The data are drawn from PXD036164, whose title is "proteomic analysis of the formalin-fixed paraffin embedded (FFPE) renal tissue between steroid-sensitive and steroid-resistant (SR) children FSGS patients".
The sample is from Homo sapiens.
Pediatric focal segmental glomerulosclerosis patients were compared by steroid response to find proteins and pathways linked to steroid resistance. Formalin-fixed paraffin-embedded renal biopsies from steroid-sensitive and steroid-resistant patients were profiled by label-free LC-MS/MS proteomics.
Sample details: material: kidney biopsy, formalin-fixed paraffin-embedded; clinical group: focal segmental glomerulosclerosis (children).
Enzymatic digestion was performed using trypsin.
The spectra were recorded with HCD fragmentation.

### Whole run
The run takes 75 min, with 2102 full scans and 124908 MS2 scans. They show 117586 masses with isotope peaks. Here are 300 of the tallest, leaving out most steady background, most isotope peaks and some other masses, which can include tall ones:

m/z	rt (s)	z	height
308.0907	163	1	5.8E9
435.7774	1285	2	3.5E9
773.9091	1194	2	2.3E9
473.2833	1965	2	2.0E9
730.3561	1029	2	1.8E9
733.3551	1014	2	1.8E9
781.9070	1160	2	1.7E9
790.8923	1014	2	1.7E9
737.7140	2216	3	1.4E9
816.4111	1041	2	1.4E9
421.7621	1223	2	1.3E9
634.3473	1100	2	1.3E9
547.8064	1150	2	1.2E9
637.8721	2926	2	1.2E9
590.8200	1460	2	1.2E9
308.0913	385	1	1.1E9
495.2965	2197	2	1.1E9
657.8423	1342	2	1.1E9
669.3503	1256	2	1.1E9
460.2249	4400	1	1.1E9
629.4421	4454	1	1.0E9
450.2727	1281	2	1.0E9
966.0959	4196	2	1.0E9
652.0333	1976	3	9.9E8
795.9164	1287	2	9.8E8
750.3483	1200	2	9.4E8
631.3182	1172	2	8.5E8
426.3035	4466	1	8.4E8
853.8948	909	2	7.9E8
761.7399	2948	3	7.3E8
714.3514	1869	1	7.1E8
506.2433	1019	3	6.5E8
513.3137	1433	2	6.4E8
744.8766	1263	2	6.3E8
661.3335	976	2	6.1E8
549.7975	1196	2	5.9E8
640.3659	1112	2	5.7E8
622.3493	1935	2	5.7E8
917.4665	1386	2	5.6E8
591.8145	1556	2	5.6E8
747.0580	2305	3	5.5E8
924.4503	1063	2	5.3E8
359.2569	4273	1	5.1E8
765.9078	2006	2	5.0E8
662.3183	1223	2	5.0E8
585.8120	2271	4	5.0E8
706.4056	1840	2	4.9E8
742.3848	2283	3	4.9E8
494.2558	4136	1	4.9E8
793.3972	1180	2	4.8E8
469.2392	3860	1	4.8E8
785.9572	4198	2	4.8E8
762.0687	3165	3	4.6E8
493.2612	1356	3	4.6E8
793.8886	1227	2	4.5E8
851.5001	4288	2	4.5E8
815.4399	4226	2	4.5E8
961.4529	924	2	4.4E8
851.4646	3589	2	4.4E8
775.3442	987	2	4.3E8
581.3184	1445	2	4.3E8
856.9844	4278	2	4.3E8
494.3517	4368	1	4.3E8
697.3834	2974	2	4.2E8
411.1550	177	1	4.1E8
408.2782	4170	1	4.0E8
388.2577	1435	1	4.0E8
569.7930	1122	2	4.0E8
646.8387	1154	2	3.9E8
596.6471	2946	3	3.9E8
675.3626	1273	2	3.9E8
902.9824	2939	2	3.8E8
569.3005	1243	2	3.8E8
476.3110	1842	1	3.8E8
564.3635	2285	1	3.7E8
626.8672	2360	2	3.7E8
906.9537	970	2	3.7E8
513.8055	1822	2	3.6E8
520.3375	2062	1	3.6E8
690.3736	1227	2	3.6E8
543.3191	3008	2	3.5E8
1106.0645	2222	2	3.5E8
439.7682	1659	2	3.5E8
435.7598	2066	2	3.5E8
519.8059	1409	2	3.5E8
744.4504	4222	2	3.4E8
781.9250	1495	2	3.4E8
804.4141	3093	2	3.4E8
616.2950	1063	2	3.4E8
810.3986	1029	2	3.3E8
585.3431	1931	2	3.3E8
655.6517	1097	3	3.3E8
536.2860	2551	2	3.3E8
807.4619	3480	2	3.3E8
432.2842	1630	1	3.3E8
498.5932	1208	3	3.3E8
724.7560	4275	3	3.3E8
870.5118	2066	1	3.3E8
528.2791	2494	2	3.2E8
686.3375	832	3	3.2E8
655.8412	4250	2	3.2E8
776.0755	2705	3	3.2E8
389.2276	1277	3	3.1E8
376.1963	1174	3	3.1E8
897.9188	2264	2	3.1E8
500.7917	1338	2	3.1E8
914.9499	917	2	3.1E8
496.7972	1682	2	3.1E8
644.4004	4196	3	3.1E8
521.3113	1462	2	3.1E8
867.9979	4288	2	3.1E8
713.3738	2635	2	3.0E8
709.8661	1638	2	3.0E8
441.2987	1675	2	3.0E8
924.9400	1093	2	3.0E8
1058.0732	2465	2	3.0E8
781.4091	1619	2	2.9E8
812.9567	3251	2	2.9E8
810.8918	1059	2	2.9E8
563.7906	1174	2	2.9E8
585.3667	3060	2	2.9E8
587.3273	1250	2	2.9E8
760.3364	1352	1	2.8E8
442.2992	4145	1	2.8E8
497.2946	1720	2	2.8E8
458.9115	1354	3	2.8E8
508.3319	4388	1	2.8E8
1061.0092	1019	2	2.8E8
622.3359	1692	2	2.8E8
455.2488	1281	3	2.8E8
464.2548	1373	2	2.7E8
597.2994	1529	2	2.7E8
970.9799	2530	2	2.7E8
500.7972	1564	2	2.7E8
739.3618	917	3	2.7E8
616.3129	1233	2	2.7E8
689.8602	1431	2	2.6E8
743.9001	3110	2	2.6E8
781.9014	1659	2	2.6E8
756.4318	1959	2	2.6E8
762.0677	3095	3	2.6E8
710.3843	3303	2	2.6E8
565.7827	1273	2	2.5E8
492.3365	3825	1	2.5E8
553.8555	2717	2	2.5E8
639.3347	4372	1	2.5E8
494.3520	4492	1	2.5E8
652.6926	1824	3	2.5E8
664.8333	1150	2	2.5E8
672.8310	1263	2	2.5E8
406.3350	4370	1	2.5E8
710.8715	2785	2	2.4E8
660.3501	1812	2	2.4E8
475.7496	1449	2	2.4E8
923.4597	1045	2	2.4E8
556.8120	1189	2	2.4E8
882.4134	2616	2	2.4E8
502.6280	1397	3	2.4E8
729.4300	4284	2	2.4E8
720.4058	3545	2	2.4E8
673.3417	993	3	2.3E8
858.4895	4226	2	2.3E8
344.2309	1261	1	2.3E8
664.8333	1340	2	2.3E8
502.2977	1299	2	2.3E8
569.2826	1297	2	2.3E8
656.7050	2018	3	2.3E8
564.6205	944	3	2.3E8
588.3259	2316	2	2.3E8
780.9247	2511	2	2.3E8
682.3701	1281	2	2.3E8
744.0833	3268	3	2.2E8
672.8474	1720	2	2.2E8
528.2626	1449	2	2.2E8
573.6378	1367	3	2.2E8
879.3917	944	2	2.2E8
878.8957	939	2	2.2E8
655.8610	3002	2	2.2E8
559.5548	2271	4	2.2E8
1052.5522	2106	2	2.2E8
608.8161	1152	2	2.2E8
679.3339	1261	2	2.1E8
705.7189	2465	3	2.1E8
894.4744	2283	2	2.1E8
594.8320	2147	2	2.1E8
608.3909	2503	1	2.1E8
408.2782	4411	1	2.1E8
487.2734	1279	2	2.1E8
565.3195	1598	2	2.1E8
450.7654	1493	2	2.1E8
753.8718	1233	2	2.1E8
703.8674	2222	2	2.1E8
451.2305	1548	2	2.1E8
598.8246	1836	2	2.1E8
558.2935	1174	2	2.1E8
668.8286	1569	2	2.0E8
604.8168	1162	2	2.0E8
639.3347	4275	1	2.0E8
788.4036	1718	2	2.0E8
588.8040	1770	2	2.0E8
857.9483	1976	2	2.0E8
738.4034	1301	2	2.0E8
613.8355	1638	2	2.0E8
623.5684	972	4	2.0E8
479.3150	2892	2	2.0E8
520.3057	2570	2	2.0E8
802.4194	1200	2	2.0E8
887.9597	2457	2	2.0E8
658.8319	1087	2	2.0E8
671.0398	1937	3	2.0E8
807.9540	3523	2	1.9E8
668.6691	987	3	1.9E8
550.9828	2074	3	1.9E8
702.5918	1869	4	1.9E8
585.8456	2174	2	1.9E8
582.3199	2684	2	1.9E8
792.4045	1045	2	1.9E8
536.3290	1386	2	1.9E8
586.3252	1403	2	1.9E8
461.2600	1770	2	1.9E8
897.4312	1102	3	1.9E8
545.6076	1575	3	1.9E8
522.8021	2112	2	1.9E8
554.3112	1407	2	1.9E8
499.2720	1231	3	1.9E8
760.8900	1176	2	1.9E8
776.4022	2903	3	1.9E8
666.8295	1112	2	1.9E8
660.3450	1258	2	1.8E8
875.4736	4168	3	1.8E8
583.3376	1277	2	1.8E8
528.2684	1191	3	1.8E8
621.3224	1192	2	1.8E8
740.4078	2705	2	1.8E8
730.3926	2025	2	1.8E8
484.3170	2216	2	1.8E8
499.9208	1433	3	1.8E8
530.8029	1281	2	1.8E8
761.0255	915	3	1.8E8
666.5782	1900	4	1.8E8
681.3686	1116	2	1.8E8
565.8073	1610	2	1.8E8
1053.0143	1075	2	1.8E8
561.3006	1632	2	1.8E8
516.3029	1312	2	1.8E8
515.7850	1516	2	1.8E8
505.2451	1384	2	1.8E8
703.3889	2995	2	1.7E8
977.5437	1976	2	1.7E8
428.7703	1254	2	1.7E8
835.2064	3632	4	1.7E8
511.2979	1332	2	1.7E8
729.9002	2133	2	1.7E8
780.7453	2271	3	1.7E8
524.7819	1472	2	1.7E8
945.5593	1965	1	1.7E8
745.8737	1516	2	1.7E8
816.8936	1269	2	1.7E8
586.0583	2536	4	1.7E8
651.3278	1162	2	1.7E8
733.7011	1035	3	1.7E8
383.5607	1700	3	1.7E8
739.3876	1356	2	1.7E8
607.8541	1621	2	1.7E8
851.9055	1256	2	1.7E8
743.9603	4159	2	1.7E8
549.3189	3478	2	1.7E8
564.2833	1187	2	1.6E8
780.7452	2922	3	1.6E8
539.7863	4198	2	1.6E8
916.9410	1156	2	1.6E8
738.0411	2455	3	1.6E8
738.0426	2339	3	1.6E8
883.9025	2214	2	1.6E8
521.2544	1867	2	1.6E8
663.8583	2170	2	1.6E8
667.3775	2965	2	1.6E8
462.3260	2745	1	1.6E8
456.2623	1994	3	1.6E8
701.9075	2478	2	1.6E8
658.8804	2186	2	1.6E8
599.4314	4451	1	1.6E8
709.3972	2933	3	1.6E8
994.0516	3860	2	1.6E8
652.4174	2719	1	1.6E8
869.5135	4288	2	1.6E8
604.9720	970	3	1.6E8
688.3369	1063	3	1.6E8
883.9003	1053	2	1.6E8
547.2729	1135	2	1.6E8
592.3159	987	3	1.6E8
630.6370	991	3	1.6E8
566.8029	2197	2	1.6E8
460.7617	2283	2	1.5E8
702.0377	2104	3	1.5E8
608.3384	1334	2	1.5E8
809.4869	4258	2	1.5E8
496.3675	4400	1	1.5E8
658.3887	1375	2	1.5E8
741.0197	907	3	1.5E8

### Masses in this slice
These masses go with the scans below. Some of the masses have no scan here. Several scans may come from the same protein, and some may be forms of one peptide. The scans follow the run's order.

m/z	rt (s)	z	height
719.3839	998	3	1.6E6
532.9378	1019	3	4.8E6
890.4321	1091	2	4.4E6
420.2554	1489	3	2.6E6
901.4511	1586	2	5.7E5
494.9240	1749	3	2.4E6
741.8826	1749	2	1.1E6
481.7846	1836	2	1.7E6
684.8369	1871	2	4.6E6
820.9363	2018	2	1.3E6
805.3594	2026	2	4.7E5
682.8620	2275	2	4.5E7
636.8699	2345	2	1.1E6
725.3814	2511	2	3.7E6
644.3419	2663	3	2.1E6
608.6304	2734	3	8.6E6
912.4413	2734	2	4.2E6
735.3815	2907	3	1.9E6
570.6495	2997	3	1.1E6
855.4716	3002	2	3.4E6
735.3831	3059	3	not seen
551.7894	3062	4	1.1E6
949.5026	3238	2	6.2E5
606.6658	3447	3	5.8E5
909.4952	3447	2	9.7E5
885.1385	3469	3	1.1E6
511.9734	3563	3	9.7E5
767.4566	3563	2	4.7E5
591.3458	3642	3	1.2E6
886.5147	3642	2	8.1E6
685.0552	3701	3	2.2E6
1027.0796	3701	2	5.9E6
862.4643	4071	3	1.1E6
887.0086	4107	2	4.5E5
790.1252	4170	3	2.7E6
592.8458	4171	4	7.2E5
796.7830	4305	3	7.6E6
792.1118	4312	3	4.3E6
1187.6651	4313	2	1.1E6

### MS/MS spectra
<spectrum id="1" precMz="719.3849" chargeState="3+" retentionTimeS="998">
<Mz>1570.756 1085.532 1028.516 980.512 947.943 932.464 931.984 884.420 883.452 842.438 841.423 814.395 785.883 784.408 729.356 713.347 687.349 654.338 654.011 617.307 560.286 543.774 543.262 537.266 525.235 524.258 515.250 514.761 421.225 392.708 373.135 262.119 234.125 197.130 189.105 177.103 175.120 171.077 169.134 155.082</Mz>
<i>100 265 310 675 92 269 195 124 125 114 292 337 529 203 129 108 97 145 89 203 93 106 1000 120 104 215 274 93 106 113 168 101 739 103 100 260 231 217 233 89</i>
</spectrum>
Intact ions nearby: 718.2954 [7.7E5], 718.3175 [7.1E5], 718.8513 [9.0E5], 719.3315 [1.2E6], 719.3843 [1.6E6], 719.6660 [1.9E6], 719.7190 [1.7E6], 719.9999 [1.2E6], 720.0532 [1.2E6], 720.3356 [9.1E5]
Suggested sequence: PVPPPRPESTGTVGPGQAQQR
Match confidence: 0.90
Fragment assignments:
  169.134 a2
  175.120 y1
  197.130 b2
  392.708 y7++
  421.225 y8++
  654.011 y19+++
  687.349 y6
  784.408 y7
  841.423 y8
  883.452 y17++
  931.984 y18++
  980.512 y19++

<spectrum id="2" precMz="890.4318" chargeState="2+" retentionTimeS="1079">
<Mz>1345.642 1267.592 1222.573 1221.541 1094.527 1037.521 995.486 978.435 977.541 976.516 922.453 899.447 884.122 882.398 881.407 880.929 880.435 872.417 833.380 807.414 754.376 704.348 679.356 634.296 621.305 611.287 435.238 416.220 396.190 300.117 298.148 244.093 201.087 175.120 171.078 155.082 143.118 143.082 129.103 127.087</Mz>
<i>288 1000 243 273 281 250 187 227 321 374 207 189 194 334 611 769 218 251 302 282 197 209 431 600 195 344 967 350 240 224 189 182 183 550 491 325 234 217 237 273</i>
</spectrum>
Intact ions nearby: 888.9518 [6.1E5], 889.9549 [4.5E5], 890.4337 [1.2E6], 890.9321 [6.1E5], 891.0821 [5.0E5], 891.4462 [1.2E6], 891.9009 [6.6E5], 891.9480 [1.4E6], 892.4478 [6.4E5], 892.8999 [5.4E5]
Suggested sequence: GLGGEVPGSH[+57.0215]QGPDPYR
Match confidence: 0.35
Fragment assignments:
  143.118 a2
  175.120 y1
  244.093 GGE internal
  396.190 b5-H2O
  435.238 y3
  634.296 y11++
  754.376 b9
  1267.592 y11

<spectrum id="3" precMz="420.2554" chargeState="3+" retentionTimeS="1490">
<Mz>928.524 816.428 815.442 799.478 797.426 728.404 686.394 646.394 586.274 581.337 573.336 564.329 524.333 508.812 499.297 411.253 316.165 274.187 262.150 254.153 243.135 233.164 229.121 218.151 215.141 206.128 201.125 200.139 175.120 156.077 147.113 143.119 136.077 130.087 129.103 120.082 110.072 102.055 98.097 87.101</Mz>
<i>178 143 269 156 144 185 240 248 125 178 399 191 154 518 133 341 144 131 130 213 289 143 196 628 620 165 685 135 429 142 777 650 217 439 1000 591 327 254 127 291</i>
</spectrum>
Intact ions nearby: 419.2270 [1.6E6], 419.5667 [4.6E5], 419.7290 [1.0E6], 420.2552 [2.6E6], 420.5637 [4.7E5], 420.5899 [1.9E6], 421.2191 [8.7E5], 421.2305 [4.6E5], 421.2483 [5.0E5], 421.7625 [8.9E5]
Suggested sequence: IEVEK[+14.0157]PFAIAK
Match confidence: 0.65
Alternative assignments: IEVE[+14.0157]KPFAIAK 0.20
Fragment assignments, taking the likeliest candidate:
  102.055 imm(E)
  120.082 imm(F)
  129.103 y1-H2O
  130.087 y1-NH3
  147.113 y1
  200.139 y2-H2O
  201.125 y2-NH3
  215.141 a2
  218.151 y2
  229.121 EV internal
  243.135 b2
  316.165 PFA internal
  508.812 y9++
  564.329 y10-H2O++
  573.336 y10++
  646.394 y6
  928.524 b8

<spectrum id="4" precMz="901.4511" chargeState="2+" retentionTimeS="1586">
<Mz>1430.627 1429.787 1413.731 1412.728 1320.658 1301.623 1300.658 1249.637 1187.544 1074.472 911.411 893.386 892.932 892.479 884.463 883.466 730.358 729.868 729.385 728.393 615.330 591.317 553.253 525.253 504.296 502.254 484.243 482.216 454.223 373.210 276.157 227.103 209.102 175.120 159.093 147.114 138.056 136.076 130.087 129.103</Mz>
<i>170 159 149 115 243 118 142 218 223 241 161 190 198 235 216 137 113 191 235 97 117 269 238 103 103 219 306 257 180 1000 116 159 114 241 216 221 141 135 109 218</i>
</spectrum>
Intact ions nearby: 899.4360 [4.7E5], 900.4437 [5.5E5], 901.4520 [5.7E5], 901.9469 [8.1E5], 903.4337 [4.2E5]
Suggested sequence: TGWHATEQYLIEPEK
Match confidence: 0.99
Fragment assignments:
  129.103 y1-H2O
  130.087 y1-NH3
  136.076 imm(Y)
  147.114 y1
  159.093 imm(W)
  209.102 HA internal
  227.103 EP internal
  276.157 y2
  373.210 y3
  454.223 a4
  482.216 b4
  484.243 y4-H2O
  502.254 y4
  553.253 b5
  615.330 y5
  892.932 precursor-NH3++
  893.386 b8-H2O
  911.411 b8
  1074.472 b9
  1187.544 b10
  1249.637 y10
  1320.658 y11

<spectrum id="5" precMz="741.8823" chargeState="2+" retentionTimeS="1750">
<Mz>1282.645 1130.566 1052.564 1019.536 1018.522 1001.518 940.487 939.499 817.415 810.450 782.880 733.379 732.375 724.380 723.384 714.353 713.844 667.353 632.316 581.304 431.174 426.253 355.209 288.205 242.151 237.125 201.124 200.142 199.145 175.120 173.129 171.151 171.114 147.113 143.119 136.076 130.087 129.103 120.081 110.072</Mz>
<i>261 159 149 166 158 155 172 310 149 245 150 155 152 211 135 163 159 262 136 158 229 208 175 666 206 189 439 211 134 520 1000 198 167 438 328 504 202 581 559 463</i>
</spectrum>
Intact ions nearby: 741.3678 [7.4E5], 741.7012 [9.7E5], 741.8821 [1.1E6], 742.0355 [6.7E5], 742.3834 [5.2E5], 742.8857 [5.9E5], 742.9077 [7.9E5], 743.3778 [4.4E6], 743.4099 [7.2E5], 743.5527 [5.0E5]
Suggested sequence: SIDDLEEK[+27.9949]VAHAK
Match confidence: 0.85
Fragment assignments:
  110.072 imm(H)
  129.103 y1-H2O
  130.087 y1-NH3
  147.113 y1
  173.129 a2
  201.124 b2
  355.209 y3
  426.253 y4
  431.174 b4
  810.450 y7
  939.499 y8
  1052.564 y9
  1282.645 y11

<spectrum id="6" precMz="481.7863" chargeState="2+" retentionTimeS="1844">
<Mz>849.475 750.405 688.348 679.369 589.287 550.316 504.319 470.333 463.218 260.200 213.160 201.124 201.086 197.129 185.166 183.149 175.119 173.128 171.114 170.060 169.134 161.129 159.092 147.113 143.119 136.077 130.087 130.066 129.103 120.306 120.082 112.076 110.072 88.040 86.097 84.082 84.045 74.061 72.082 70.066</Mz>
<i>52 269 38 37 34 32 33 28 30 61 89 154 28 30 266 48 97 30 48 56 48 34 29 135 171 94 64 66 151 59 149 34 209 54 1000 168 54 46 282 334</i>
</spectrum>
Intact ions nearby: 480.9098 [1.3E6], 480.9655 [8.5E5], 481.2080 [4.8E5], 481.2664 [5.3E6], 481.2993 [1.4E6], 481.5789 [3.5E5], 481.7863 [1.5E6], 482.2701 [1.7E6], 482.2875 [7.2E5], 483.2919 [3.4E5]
Suggested sequence: IVAEE[+14.0157]FLK
Match confidence: 0.70
Alternative assignments: IVAE[+14.0157]EFLK 0.15
Fragment assignments, taking the likeliest candidate:
  72.082 imm(V)
  84.045 imm(E-H2O)
  84.082 imm(K-NH3)
  86.097 imm(L/I)
  120.082 imm(F)
  129.103 y1-H2O
  130.087 y1-NH3
  143.119 VA-CO internal
  147.113 y1
  171.114 VA internal
  185.166 a2
  201.086 AE internal
  213.160 b2
  260.200 y2
  679.369 y5
  750.405 y6
  849.475 y7

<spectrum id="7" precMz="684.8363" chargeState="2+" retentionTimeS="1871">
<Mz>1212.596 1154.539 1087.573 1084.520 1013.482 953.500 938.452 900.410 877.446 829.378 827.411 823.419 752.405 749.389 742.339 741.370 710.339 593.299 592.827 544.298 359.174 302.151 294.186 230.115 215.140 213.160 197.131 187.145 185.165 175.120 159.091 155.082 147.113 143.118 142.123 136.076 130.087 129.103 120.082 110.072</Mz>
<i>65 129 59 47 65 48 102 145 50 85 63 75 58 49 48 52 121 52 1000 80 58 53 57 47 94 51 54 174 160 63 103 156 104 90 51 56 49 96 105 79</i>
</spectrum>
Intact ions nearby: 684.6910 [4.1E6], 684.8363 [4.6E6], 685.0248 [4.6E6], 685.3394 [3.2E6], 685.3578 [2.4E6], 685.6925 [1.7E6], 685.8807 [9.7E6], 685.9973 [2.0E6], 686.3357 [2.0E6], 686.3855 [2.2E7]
Suggested sequence: LTSEDLSDDVFK
Match confidence: 0.99
Fragment assignments:
  120.082 imm(F)
  129.103 y1-H2O
  130.087 y1-NH3
  147.113 y1
  187.145 a2
  197.131 b2-H2O
  215.140 b2
  294.186 y2
  710.339 y6
  823.419 y7
  938.452 y8
  1154.539 y10

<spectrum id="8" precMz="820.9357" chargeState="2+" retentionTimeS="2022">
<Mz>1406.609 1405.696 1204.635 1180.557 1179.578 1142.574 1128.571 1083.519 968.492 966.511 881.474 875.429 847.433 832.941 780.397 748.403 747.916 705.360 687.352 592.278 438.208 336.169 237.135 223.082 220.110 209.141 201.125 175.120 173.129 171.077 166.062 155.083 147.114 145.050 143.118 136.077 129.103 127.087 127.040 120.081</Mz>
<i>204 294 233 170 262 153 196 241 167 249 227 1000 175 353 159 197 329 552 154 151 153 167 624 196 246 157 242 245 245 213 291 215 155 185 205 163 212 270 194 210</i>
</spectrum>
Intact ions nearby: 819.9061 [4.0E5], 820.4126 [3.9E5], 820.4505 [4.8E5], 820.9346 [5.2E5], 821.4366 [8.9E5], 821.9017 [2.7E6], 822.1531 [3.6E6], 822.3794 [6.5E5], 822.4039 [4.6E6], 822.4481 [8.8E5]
Suggested sequence: no confident match

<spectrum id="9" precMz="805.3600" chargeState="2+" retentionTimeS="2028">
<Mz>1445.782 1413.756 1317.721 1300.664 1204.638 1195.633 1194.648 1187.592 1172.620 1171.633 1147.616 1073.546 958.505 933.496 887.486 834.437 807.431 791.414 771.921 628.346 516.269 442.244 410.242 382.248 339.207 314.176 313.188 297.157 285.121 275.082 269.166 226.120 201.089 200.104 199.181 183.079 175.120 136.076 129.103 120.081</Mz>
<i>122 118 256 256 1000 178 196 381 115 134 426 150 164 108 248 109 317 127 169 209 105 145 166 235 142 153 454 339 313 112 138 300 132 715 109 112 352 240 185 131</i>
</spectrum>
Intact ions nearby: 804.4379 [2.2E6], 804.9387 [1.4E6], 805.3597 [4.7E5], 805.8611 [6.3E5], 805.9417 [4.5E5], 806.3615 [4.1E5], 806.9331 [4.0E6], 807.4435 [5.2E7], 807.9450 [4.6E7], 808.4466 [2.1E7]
Suggested sequence: not identified

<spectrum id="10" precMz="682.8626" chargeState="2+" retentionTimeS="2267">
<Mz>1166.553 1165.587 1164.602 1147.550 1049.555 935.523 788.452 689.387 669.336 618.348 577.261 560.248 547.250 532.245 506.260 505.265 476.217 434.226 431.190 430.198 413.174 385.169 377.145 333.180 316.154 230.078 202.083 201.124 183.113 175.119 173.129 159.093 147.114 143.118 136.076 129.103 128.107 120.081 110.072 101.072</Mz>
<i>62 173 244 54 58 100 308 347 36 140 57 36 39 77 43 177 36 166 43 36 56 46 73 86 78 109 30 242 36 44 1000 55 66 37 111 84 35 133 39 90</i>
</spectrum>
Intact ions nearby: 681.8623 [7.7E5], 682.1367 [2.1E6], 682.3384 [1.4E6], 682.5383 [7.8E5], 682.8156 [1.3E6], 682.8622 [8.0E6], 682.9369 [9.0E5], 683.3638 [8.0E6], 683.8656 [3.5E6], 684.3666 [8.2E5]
Suggested sequence: TVDNFVALATGEK
Match confidence: 0.99
Fragment assignments:
  120.081 imm(F)
  129.103 y1-H2O
  147.114 y1
  173.129 a2
  183.113 b2-H2O
  201.124 b2
  202.083 DN-CO internal
  230.078 DN internal
  316.154 b3
  333.180 y3
  377.145 DNF internal
  413.174 b4-NH3
  430.198 b4
  434.226 y4
  476.217 VDNF internal
  505.265 y5
  577.261 b5
  618.348 y6
  689.387 y7
  788.452 y8
  935.523 y9
  1049.555 y10
  1147.550 y11-NH3
  1164.602 y11

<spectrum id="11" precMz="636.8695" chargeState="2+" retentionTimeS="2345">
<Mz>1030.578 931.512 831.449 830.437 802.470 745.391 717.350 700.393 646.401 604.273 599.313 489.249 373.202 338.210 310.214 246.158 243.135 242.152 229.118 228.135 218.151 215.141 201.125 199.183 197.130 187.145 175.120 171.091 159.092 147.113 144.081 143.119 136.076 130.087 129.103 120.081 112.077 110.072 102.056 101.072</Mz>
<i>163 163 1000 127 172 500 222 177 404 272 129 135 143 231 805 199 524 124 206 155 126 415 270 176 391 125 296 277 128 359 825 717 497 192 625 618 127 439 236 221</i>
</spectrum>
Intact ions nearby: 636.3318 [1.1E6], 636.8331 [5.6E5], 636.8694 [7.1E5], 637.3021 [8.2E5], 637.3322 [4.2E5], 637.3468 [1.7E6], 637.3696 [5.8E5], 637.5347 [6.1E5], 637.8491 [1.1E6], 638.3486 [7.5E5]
Suggested sequence: IEVEK[+27.9949]PFAIAK
Match confidence: 0.90
Fragment assignments:
  102.056 imm(E)
  120.081 imm(F)
  129.103 y1-H2O
  130.087 y1-NH3
  147.113 y1
  201.125 y2-NH3
  215.141 a2
  218.151 y2
  243.135 b2
  646.401 y6
  802.470 y7
  931.512 y8
  1030.578 y9

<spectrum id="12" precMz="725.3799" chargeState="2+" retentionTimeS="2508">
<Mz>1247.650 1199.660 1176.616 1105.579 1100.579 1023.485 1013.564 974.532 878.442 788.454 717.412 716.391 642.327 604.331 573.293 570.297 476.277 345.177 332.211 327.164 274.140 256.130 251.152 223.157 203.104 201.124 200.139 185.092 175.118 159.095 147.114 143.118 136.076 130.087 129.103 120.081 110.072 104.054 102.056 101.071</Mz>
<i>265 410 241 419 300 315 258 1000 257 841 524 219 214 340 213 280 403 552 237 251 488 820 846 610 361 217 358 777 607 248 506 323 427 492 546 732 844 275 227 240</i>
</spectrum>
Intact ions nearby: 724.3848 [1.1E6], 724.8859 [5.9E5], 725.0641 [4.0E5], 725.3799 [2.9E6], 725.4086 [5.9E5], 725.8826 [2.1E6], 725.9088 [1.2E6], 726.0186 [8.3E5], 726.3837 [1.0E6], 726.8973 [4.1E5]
Suggested sequence: TTAAMWALQTVEK
Match confidence: 0.99
Fragment assignments:
  101.071 imm(Q)
  102.056 imm(E)
  104.054 imm(M)
  129.103 y1-H2O
  130.087 y1-NH3
  147.114 y1
  185.092 b2-H2O
  201.124 TV internal
  203.104 b2
  256.130 b3-H2O
  274.140 b3
  327.164 b4-H2O
  345.177 b4
  476.277 y4
  604.331 y5
  717.412 y6
  788.454 y7
  974.532 y8
  1105.579 y9
  1176.616 y10
  1247.650 y11

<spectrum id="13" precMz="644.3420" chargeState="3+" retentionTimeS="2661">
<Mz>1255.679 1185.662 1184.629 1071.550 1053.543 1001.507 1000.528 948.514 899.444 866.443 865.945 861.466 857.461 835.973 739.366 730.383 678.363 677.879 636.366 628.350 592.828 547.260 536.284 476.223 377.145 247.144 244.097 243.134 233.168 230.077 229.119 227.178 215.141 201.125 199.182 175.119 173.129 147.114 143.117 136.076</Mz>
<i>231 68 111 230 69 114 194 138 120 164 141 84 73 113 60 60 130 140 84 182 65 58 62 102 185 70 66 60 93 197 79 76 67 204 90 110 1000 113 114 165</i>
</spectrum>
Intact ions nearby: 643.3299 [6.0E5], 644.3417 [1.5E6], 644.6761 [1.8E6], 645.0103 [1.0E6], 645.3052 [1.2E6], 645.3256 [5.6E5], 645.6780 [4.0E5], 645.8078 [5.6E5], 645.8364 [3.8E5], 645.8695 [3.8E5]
Suggested sequence: TVDNFVALATGEK[+14.0157]GFGYK
Match confidence: 0.25
Alternative assignments: TVDNFVALATGE[+14.0157]KGFGYK 0.10
Fragment assignments, taking the likeliest candidate:
  136.076 imm(Y)
  147.114 y1
  173.129 a2
  201.125 b2
  230.077 DN internal
  247.144 FV internal
  536.284 y10++
  592.828 y11++
  628.350 y12++
  677.879 y13++
  865.945 y16++
  866.443 y16++ isotope
  1000.528 y9
  1053.543 y10-H2O
  1071.550 y10
  1184.629 y11
  1255.679 y12

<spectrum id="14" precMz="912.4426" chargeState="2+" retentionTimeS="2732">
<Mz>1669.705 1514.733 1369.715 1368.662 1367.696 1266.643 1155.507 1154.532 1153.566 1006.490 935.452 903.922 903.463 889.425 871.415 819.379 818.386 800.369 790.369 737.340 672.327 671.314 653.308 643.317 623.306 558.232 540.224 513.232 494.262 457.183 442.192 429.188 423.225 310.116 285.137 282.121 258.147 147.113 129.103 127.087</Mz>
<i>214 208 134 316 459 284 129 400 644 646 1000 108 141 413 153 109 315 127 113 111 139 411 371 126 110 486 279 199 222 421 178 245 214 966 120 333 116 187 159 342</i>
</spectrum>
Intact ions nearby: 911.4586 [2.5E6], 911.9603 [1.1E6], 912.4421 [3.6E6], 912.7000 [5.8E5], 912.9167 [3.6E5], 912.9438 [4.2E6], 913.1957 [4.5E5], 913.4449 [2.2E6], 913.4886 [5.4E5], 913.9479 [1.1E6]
Suggested sequence: DGHFTLFAPTNEAFEK
Match confidence: 0.99
Fragment assignments:
  129.103 y1-H2O
  147.113 y1
  258.147 y2-H2O
  282.121 a3
  285.137 HF internal
  310.116 b3
  423.225 y3
  429.188 a4
  442.192 PTNE internal
  457.183 b4
  494.262 y4
  513.232 PTNEA internal
  540.224 b5-H2O
  558.232 b5
  623.306 y5
  653.308 b6-H2O
  671.314 b6
  737.340 y6
  800.369 b7-H2O
  818.386 b7
  871.415 b8-H2O
  889.425 b8
  903.922 precursor-NH3++
  935.452 y8
  1006.490 y9
  1153.566 y10
  1266.643 y11
  1367.696 y12

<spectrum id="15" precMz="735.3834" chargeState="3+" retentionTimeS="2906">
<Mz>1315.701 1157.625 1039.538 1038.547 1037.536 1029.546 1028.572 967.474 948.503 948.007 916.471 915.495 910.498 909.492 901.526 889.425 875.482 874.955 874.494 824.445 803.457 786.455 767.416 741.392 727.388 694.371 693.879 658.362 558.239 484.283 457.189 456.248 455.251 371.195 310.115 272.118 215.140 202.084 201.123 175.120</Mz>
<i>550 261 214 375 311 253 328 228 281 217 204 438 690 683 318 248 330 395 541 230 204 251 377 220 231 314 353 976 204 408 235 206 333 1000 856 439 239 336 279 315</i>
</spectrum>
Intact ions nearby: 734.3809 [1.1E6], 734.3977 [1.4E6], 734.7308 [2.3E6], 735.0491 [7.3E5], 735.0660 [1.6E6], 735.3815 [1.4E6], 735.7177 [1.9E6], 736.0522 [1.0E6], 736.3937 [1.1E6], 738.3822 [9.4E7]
Suggested sequence: DGHFTLFAPTNEAFEK[+14.0157]LPR
Match confidence: 0.25
Alternative assignments: DGHFTLFAPTNEAFE[+14.0157]KLPR 0.10; DGHFTLFAPTNE[+14.0157]AFEKLPR 0.05
Fragment assignments, taking the likeliest candidate:
  175.120 y1
  310.115 b3
  457.189 b4
  558.239 b5
  658.362 y11++
  693.879 y12++
  767.416 y13++
  786.455 y6-NH3
  874.494 y15++
  889.425 b8
  948.007 y16++
  948.503 y16++ isotope
  1315.701 y11

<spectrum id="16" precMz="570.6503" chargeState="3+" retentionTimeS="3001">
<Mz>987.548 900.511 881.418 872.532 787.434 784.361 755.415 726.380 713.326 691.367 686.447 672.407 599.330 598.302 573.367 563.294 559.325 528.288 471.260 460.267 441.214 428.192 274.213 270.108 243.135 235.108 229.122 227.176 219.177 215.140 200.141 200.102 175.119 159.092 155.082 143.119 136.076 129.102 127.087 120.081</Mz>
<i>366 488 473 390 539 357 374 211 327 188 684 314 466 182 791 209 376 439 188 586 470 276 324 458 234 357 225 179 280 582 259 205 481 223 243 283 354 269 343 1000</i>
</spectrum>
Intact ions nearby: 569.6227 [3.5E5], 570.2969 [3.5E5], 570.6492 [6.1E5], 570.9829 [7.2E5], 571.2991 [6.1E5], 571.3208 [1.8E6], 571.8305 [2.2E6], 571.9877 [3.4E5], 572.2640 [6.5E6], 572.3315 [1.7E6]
Suggested sequence: NITDELGVLGVAGPQAR
Match confidence: 0.90
Fragment assignments:
  175.119 y1
  200.141 a2
  471.260 y4
  528.288 y5
  599.330 y6
  691.367 y14++
  755.415 y8

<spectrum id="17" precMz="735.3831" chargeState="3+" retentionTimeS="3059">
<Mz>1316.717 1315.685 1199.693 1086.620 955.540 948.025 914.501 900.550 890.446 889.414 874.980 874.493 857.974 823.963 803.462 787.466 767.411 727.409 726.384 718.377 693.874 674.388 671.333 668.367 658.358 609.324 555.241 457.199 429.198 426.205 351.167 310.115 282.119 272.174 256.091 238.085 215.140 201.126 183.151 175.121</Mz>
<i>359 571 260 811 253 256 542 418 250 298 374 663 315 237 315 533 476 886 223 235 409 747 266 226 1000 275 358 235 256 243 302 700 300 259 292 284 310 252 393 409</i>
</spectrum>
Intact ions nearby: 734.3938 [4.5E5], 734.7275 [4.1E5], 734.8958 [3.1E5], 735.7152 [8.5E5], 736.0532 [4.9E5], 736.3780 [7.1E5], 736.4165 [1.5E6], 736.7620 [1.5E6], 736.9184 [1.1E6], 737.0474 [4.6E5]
Suggested sequence: DGHFTLFAPTNEAFEK[+14.0157]LPR
Match confidence: 0.20
Alternative assignments: DGHFTLFAPTNE[+14.0157]AFEKLPR 0.05; DGHFTLFAPTNEAFE[+14.0157]KLPR 0.05
Fragment assignments, taking the likeliest candidate:
  175.121 y1
  272.174 y2
  282.119 a3
  310.115 b3
  658.358 y11++
  693.874 y12++
  767.411 y13++
  803.462 y6
  823.963 y14++
  874.493 y15++
  889.414 b8
  948.025 y16++
  1315.685 y11

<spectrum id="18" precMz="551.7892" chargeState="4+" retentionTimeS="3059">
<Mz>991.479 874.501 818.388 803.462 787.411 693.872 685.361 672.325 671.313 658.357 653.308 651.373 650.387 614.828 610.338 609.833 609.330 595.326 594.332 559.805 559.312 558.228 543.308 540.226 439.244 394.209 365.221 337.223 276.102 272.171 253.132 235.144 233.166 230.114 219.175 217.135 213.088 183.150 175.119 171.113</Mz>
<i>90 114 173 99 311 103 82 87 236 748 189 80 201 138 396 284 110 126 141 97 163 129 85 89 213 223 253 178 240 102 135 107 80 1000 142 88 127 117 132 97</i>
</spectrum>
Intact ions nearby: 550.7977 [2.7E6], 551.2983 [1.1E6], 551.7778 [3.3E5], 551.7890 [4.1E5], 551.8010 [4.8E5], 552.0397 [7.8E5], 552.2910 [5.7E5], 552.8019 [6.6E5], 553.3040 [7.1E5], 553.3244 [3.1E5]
Against scan 14, this peptide measures about 380.26 Da heavier. Shared peaks include scan 14's b5, b6 and b7. Moved by the same mass: scan 14's y4 to 874.501 (y7 here).
Suggested sequence: DGHFTLFAPTNEAFEK[+14.0157]LPR
Match confidence: 0.60
Alternative assignments: DGHFTLFAPTNEAFE[+14.0157]KLPR 0.20
Fragment assignments, taking the likeliest candidate:
  175.119 y1
  272.171 y2
  439.244 y11+++
  540.226 b5-H2O
  558.228 b5
  559.312 y9++
  609.833 y10++
  610.338 y10++ isotope
  653.308 b6-H2O
  658.357 y11++
  671.313 b6
  685.361 y12-NH3++
  693.872 y12++
  803.462 y6
  818.388 b7
  874.501 y7

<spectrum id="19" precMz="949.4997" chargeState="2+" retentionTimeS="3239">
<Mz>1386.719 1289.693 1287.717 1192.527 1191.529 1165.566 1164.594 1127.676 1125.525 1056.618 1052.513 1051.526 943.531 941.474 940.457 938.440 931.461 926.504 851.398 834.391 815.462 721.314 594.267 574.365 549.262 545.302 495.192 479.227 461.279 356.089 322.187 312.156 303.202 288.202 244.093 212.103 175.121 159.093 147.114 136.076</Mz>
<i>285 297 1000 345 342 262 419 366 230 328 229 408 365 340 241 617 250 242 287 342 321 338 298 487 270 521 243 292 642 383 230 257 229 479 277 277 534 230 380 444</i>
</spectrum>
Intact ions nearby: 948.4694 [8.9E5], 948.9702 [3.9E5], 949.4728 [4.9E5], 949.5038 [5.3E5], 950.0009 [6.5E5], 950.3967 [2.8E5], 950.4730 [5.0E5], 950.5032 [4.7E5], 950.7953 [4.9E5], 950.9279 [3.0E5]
Suggested sequence: DQGPNVC[+57.0215]ALQQILGTK[+27.9949]K
Match confidence: 0.30
Alternative assignments: DQGPNVC[+57.0215]ALQQILGTKK[+27.9949] 0.10
Fragment assignments, taking the likeliest candidate:
  147.114 y1
  244.093 b2
  303.202 y2
  461.279 y4
  495.192 b5-NH3
  574.365 y5
  594.267 b6-NH3
  1127.676 y10
  1287.717 y11

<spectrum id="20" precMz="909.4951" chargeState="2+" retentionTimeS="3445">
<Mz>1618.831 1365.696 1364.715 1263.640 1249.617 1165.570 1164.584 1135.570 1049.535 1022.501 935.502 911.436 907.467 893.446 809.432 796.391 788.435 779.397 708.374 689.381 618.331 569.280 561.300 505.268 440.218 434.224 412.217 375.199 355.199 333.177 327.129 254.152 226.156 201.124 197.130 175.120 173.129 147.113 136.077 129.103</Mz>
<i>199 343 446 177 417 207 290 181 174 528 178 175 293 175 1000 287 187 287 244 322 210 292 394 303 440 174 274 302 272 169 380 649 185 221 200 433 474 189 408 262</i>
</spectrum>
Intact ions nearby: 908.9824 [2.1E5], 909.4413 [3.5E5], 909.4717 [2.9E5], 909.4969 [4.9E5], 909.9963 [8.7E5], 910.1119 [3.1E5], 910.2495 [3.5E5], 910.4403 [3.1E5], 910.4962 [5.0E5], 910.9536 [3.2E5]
Against scan 10, the neutral mass is about 453.26 Da heavier. The peaks in common include scan 10's b2, y1, y3, y4, y5, y7, y9 and y11.
Suggested sequence: TVPK[+27.9949]TVDNFVALATGEK
Match confidence: 0.90
Fragment assignments:
  129.103 y1-H2O
  147.113 y1
  173.129 a2
  201.124 b2
  333.177 y3
  355.199 PK[+27.9949]T internal
  434.224 y4
  505.268 y5
  689.381 y7
  809.432 y15++
  935.502 y9
  1164.584 y11
  1263.640 y12
  1364.715 y13

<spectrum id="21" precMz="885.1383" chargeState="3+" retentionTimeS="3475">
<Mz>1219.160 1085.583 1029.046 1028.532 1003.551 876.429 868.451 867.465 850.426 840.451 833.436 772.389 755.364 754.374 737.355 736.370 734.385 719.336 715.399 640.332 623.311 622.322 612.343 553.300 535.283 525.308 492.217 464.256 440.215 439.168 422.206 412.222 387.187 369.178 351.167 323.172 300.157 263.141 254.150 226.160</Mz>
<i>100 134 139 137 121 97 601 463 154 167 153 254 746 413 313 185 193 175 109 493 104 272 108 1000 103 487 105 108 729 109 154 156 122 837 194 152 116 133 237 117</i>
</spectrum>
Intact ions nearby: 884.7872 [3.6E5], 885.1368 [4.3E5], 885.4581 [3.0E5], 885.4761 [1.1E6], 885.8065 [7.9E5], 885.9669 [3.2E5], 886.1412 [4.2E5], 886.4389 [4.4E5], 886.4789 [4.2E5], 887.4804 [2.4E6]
Suggested sequence: GC[+57.0215]PAVLPIDH[+57.0215]VYGTLGIVGATTTQR
Match confidence: 0.35
Fragment assignments:
  734.385 y7
  833.436 y8
  1003.551 y10
  1028.532 y19++

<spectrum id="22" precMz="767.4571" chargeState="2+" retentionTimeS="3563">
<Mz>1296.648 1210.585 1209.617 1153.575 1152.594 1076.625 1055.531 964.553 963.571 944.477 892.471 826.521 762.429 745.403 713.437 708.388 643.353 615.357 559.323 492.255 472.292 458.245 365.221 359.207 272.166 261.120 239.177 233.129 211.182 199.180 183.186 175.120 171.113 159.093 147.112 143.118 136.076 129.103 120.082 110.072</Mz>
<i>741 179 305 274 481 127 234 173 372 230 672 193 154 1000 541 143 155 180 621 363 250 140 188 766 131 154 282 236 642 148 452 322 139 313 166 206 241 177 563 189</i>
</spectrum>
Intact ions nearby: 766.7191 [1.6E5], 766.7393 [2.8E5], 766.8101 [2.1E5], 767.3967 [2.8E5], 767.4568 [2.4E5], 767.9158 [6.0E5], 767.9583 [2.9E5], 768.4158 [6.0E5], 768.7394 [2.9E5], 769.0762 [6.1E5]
Suggested sequence: TAVWLHIPILQSR
Match confidence: 0.90
Fragment assignments:
  110.072 imm(H)
  159.093 imm(W)
  175.120 y1
  272.166 b3
  458.245 b4
  708.388 b6
  713.437 y6
  826.521 y7
  963.571 y8

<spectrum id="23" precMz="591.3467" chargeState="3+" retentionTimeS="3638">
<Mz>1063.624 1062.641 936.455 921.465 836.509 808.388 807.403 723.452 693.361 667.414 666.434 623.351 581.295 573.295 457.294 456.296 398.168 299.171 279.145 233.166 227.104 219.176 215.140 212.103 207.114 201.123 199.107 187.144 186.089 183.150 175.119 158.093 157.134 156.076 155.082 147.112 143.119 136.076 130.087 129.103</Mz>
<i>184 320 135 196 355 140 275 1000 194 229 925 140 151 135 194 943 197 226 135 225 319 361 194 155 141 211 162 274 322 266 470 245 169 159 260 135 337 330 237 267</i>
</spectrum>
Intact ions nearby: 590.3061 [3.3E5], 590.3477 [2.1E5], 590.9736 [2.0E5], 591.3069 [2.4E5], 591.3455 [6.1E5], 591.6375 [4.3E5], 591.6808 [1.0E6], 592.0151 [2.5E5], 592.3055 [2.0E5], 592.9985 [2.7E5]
Suggested sequence: NALGPGLSPELGPLPALR
Match confidence: 0.90
Fragment assignments:
  155.082 GP internal
  158.093 a2
  175.119 y1
  186.089 b2
  199.107 PE-CO internal
  201.123 LS internal
  212.103 GPG internal
  227.104 PE internal
  299.171 b3
  456.296 y4
  581.295 PGLSPE internal
  623.351 b7
  666.434 y6
  693.361 b8-NH3
  723.452 y7
  1062.641 y10

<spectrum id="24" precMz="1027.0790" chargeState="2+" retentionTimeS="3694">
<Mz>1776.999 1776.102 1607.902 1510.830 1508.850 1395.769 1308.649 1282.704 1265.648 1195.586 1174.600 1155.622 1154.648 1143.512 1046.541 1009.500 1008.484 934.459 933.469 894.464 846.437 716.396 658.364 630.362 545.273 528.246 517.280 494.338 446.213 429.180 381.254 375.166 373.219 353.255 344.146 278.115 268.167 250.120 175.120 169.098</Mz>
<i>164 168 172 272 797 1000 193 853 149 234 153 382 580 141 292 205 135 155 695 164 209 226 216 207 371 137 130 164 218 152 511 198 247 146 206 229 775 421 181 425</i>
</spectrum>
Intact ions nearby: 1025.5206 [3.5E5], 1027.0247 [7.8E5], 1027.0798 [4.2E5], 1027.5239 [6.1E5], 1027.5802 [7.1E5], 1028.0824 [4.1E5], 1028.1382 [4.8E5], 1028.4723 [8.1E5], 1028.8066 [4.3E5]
Suggested sequence: NYPAVIIQEPLVLTEPTR
Match confidence: 0.99
Fragment assignments:
  169.098 PA internal
  175.120 y1
  250.120 a2
  268.167 PAV internal
  278.115 b2
  373.219 y3
  375.166 b3
  381.254 PAVI internal
  429.180 b4-NH3
  494.338 PAVII internal
  517.280 a5
  528.246 b5-NH3
  545.273 b5
  630.362 a6
  658.364 b6
  716.396 y6
  1154.648 y10
  1282.704 y11
  1395.769 y12
  1508.850 y13

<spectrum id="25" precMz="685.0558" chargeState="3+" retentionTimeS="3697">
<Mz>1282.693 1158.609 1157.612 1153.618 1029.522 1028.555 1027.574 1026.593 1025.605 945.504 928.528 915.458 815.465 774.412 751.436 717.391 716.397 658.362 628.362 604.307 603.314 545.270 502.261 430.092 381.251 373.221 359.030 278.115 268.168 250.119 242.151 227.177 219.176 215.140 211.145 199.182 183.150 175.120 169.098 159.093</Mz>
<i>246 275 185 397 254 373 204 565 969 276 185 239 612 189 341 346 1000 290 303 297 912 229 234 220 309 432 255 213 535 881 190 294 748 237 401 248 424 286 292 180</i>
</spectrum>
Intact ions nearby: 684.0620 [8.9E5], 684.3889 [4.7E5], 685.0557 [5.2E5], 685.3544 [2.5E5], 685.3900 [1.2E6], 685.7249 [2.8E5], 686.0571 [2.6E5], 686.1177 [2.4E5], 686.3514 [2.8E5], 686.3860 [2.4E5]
The same neutral mass as scan 24, in a different charge state and at about the same time. Shared peaks include scan 24's b2, b5, b6, y1, y3, y6 and y11.
Suggested sequence: NYPAVIIQEPLVLTEPTR
Match confidence: 0.99
Fragment assignments:
  169.098 PA internal
  175.120 y1
  183.150 PL-CO internal
  199.182 II-CO internal
  211.145 PL internal
  215.140 LT internal
  227.177 II internal
  242.151 IQ internal
  250.119 a2
  268.168 PAV internal
  278.115 b2
  373.221 y3
  381.251 PAVI internal
  502.261 y4
  545.270 b5
  603.314 y5
  658.362 b6
  716.397 y6
  815.465 y7
  1025.605 y9
  1028.555 b9
  1282.693 y11

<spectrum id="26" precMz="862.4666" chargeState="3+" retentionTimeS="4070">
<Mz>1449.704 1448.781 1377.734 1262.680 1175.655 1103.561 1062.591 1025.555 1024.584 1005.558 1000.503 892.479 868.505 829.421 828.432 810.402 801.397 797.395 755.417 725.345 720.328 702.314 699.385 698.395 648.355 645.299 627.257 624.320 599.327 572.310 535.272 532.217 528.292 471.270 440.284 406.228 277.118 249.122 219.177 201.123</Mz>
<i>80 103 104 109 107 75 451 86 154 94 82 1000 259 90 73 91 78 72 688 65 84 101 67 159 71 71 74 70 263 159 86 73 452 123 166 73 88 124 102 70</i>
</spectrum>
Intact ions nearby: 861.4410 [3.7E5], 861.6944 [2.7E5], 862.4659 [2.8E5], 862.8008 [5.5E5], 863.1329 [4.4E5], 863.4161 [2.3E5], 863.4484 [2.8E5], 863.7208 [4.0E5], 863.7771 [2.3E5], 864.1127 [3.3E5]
Suggested sequence: unidentified

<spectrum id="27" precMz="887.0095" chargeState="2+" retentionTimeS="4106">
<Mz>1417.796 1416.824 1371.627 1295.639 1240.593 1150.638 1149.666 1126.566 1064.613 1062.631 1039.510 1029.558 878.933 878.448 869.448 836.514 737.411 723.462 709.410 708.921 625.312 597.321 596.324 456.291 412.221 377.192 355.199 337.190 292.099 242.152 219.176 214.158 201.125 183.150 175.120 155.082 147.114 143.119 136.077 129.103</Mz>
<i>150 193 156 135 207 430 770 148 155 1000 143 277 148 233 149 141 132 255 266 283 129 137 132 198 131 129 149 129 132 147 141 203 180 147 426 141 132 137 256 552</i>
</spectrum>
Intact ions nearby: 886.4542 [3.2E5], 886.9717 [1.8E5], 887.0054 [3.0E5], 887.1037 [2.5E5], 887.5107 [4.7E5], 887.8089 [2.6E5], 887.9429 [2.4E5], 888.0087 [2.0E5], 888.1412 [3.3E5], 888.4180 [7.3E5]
Relative to scan 23, the neutral mass is about 0.99 Da heavier. The peaks in common include that scan's y1, y4, y7 and y10.
Suggested sequence: N[+0.9840]ALGPGLSPELGPLPALR
Match confidence: 0.75
Fragment assignments:
  175.120 y1
  242.152 ALG internal
  355.199 PGLS internal
  456.291 y4
  708.921 y14++
  723.462 y7
  737.411 y15++
  1062.631 y10
  1149.666 y11
  1416.824 y14

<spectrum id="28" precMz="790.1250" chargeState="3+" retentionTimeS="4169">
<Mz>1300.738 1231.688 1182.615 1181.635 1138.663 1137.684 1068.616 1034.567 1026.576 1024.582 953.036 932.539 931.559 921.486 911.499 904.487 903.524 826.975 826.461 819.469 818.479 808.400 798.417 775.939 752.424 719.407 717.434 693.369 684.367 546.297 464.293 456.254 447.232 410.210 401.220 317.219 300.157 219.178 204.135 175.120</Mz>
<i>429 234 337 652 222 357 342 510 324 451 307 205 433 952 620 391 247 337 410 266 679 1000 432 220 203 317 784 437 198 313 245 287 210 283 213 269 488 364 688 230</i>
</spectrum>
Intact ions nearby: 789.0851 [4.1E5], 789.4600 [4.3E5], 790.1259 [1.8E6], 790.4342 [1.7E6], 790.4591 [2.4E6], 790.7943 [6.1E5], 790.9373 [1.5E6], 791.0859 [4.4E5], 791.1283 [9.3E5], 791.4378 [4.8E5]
Suggested sequence: unassigned

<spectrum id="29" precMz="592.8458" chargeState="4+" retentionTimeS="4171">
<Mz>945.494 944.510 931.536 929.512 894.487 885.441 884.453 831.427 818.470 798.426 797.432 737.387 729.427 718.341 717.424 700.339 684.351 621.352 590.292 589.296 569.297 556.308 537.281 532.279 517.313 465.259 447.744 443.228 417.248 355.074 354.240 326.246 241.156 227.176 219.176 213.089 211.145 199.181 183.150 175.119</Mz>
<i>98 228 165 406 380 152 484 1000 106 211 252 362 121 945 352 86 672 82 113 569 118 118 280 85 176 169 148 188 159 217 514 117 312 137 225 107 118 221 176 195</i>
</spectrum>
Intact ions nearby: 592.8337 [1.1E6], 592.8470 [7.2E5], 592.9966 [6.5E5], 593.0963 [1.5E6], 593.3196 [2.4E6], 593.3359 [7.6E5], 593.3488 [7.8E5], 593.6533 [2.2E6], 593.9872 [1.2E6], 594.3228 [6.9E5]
Suggested sequence: no peptide assigned

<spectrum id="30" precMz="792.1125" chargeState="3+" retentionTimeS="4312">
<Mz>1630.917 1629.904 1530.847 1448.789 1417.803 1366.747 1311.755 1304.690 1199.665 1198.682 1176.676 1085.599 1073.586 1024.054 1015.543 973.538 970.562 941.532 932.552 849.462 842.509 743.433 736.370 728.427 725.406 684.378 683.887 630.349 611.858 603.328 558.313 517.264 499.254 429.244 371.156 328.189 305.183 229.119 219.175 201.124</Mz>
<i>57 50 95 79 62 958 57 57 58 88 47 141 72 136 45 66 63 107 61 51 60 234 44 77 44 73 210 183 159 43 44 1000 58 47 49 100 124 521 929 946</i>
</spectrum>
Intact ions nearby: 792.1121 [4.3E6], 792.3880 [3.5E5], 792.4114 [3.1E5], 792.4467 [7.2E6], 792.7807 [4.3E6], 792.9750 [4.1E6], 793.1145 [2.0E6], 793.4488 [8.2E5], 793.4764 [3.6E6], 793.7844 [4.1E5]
Suggested sequence: DIVTNNGVIHLIDQVLIPDSAK
Match confidence: 0.99
Fragment assignments:
  201.124 a2
  229.119 b2
  305.183 y3
  328.189 b3
  371.156 PDSA internal
  499.254 y5-H2O
  517.264 y5
  630.349 y6
  725.406 y7-H2O
  743.433 y7
  842.509 y8
  970.562 y9
  973.538 y18++
  1015.543 y19-NH3++
  1024.054 y19++
  1073.586 y20++
  1085.599 y10
  1198.682 y11
  1311.755 y12
  1448.789 y13

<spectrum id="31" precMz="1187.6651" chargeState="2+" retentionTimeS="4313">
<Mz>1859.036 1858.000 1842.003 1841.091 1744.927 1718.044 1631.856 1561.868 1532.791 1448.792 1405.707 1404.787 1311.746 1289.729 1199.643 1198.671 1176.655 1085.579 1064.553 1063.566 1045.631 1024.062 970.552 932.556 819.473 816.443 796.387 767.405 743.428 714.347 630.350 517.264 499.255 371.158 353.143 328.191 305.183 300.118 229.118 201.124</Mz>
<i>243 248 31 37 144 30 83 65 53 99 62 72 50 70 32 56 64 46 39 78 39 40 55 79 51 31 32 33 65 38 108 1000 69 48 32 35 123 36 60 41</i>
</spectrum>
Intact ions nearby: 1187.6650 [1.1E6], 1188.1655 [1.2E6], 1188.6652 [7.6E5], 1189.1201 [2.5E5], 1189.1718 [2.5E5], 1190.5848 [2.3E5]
Same neutral mass as scan 30, at another charge and at about the same time. Recurring here: scan 30's y6, y7, y9, y10, y11, y12, y13 and y19++.
Suggested sequence: DIVTNNGVIHLIDQVLIPDSAK
Match confidence: 0.99
Fragment assignments:
  201.124 a2
  229.118 b2
  300.118 PDS internal
  305.183 y3
  328.191 b3
  371.158 PDSA internal
  499.255 y5-H2O
  517.264 y5
  630.350 y6
  714.347 b7
  743.428 y7
  796.387 b8-NH3
  816.443 b15++
  970.552 y9
  1024.062 y19++
  1063.566 b10
  1085.579 y10
  1176.655 b11
  1198.671 y11
  1289.729 b12
  1311.746 y12
  1448.792 y13
  1532.791 b14
  1561.868 y14
  1631.856 b15
  1744.927 b16

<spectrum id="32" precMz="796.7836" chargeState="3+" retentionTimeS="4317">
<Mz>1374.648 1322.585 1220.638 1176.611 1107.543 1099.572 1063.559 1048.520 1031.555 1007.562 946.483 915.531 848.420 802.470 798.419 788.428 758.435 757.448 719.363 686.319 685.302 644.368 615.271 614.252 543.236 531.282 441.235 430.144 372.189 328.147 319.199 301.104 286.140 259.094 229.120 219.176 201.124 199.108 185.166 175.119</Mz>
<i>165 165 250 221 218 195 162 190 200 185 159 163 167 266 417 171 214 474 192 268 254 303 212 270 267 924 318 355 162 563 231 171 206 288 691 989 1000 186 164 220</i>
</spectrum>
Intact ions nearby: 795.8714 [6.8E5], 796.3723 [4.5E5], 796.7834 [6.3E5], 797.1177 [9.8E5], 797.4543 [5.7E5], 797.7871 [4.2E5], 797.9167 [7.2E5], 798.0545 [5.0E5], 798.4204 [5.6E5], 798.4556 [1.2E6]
Suggested sequence: no reliable match

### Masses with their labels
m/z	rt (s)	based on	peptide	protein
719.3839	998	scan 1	PVPPPRPESTGTVGPGQAQQR	CASKIN2
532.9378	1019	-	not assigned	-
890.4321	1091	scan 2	GLGGEVPGSH[+57.0215]QGPDPYR (only a guess)	TMEM205, if the peptide is right
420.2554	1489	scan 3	IEVEK[+14.0157]PFAIAK (site uncertain)	PPIB
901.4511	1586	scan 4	TGWHATEQYLIEPEK	DMGDH
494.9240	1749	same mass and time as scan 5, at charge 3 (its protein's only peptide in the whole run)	SIDDLEEK[+27.9949]VAHAK	TPM1 (or a close relative) (rests on one peptide)
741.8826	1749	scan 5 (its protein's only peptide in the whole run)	SIDDLEEK[+27.9949]VAHAK	TPM1 (or a close relative) (rests on one peptide)
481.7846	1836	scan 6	IVAEE[+14.0157]FLK (site uncertain)	ARPC4
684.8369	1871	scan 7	LTSEDLSDDVFK	DMGDH
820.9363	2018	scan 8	not assigned	-
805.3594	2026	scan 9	not assigned	-
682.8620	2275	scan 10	TVDNFVALATGEK	PPIB
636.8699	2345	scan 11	IEVEK[+27.9949]PFAIAK	PPIB
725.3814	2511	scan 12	TTAAMWALQTVEK	TMEM205
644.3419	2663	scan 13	TVDNFVALATGEK[+14.0157]GFGYK (only a guess)	PPIB, if the peptide is right
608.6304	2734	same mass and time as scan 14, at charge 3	DGHFTLFAPTNEAFEK	POSTN
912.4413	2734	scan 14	DGHFTLFAPTNEAFEK	POSTN
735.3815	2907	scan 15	DGHFTLFAPTNEAFEK[+14.0157]LPR (only a guess)	POSTN, if the peptide is right
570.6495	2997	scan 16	NITDELGVLGVAGPQAR	DMGDH
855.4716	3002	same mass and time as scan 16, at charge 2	NITDELGVLGVAGPQAR	DMGDH
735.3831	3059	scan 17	DGHFTLFAPTNEAFEK[+14.0157]LPR (only a guess)	POSTN, if the peptide is right
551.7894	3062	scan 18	DGHFTLFAPTNEAFEK[+14.0157]LPR (uncertain)	POSTN, if the peptide is right
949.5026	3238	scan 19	DQGPNVC[+57.0215]ALQQILGTK[+27.9949]K (only a guess)	POSTN, if the peptide is right
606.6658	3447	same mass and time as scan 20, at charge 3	TVPK[+27.9949]TVDNFVALATGEK	PPIB
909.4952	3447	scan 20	TVPK[+27.9949]TVDNFVALATGEK	PPIB
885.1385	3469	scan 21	GC[+57.0215]PAVLPIDH[+57.0215]VYGTLGIVGATTTQR (only a guess)	POSTN, if the peptide is right
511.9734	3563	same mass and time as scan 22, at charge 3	TAVWLHIPILQSR	NUDT6
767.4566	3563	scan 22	TAVWLHIPILQSR	NUDT6
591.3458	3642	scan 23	NALGPGLSPELGPLPALR	LRRC47
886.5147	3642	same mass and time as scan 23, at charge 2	NALGPGLSPELGPLPALR	LRRC47
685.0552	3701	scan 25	NYPAVIIQEPLVLTEPTR	DMGDH
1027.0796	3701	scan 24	NYPAVIIQEPLVLTEPTR	DMGDH
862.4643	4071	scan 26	not assigned	-
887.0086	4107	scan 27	N[+0.9840]ALGPGLSPELGPLPALR (uncertain)	LRRC47, if the peptide is right
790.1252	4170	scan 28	not assigned	-
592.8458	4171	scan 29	not assigned	-
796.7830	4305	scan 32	not assigned	-
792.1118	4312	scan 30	DIVTNNGVIHLIDQVLIPDSAK	POSTN
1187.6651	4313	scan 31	DIVTNNGVIHLIDQVLIPDSAK	POSTN

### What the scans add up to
- Scans 3, 10, 11 and 20: 3 peptides of Peptidyl-prolyl cis-trans isomerase B (PPIB, P23284). These scans cover residues 68-84 and 205-215 of its 216 residues. Scan 13 may belong here too.
- Scans 4, 7, 16, 24 and 25: 4 peptides of Dimethylglycine dehydrogenase, mitochondrial (DMGDH, Q9UI17). These scans cover residues 154-168, 622-638, 644-655 and 837-854 of its 866 residues.
- Scans 14, 30 and 31: 2 peptides of Periostin (POSTN, Q15063). These scans cover residues 266-281 and 350-371 of its 836 residues. Scans 15, 17, 18, 19 and 21 may belong here too.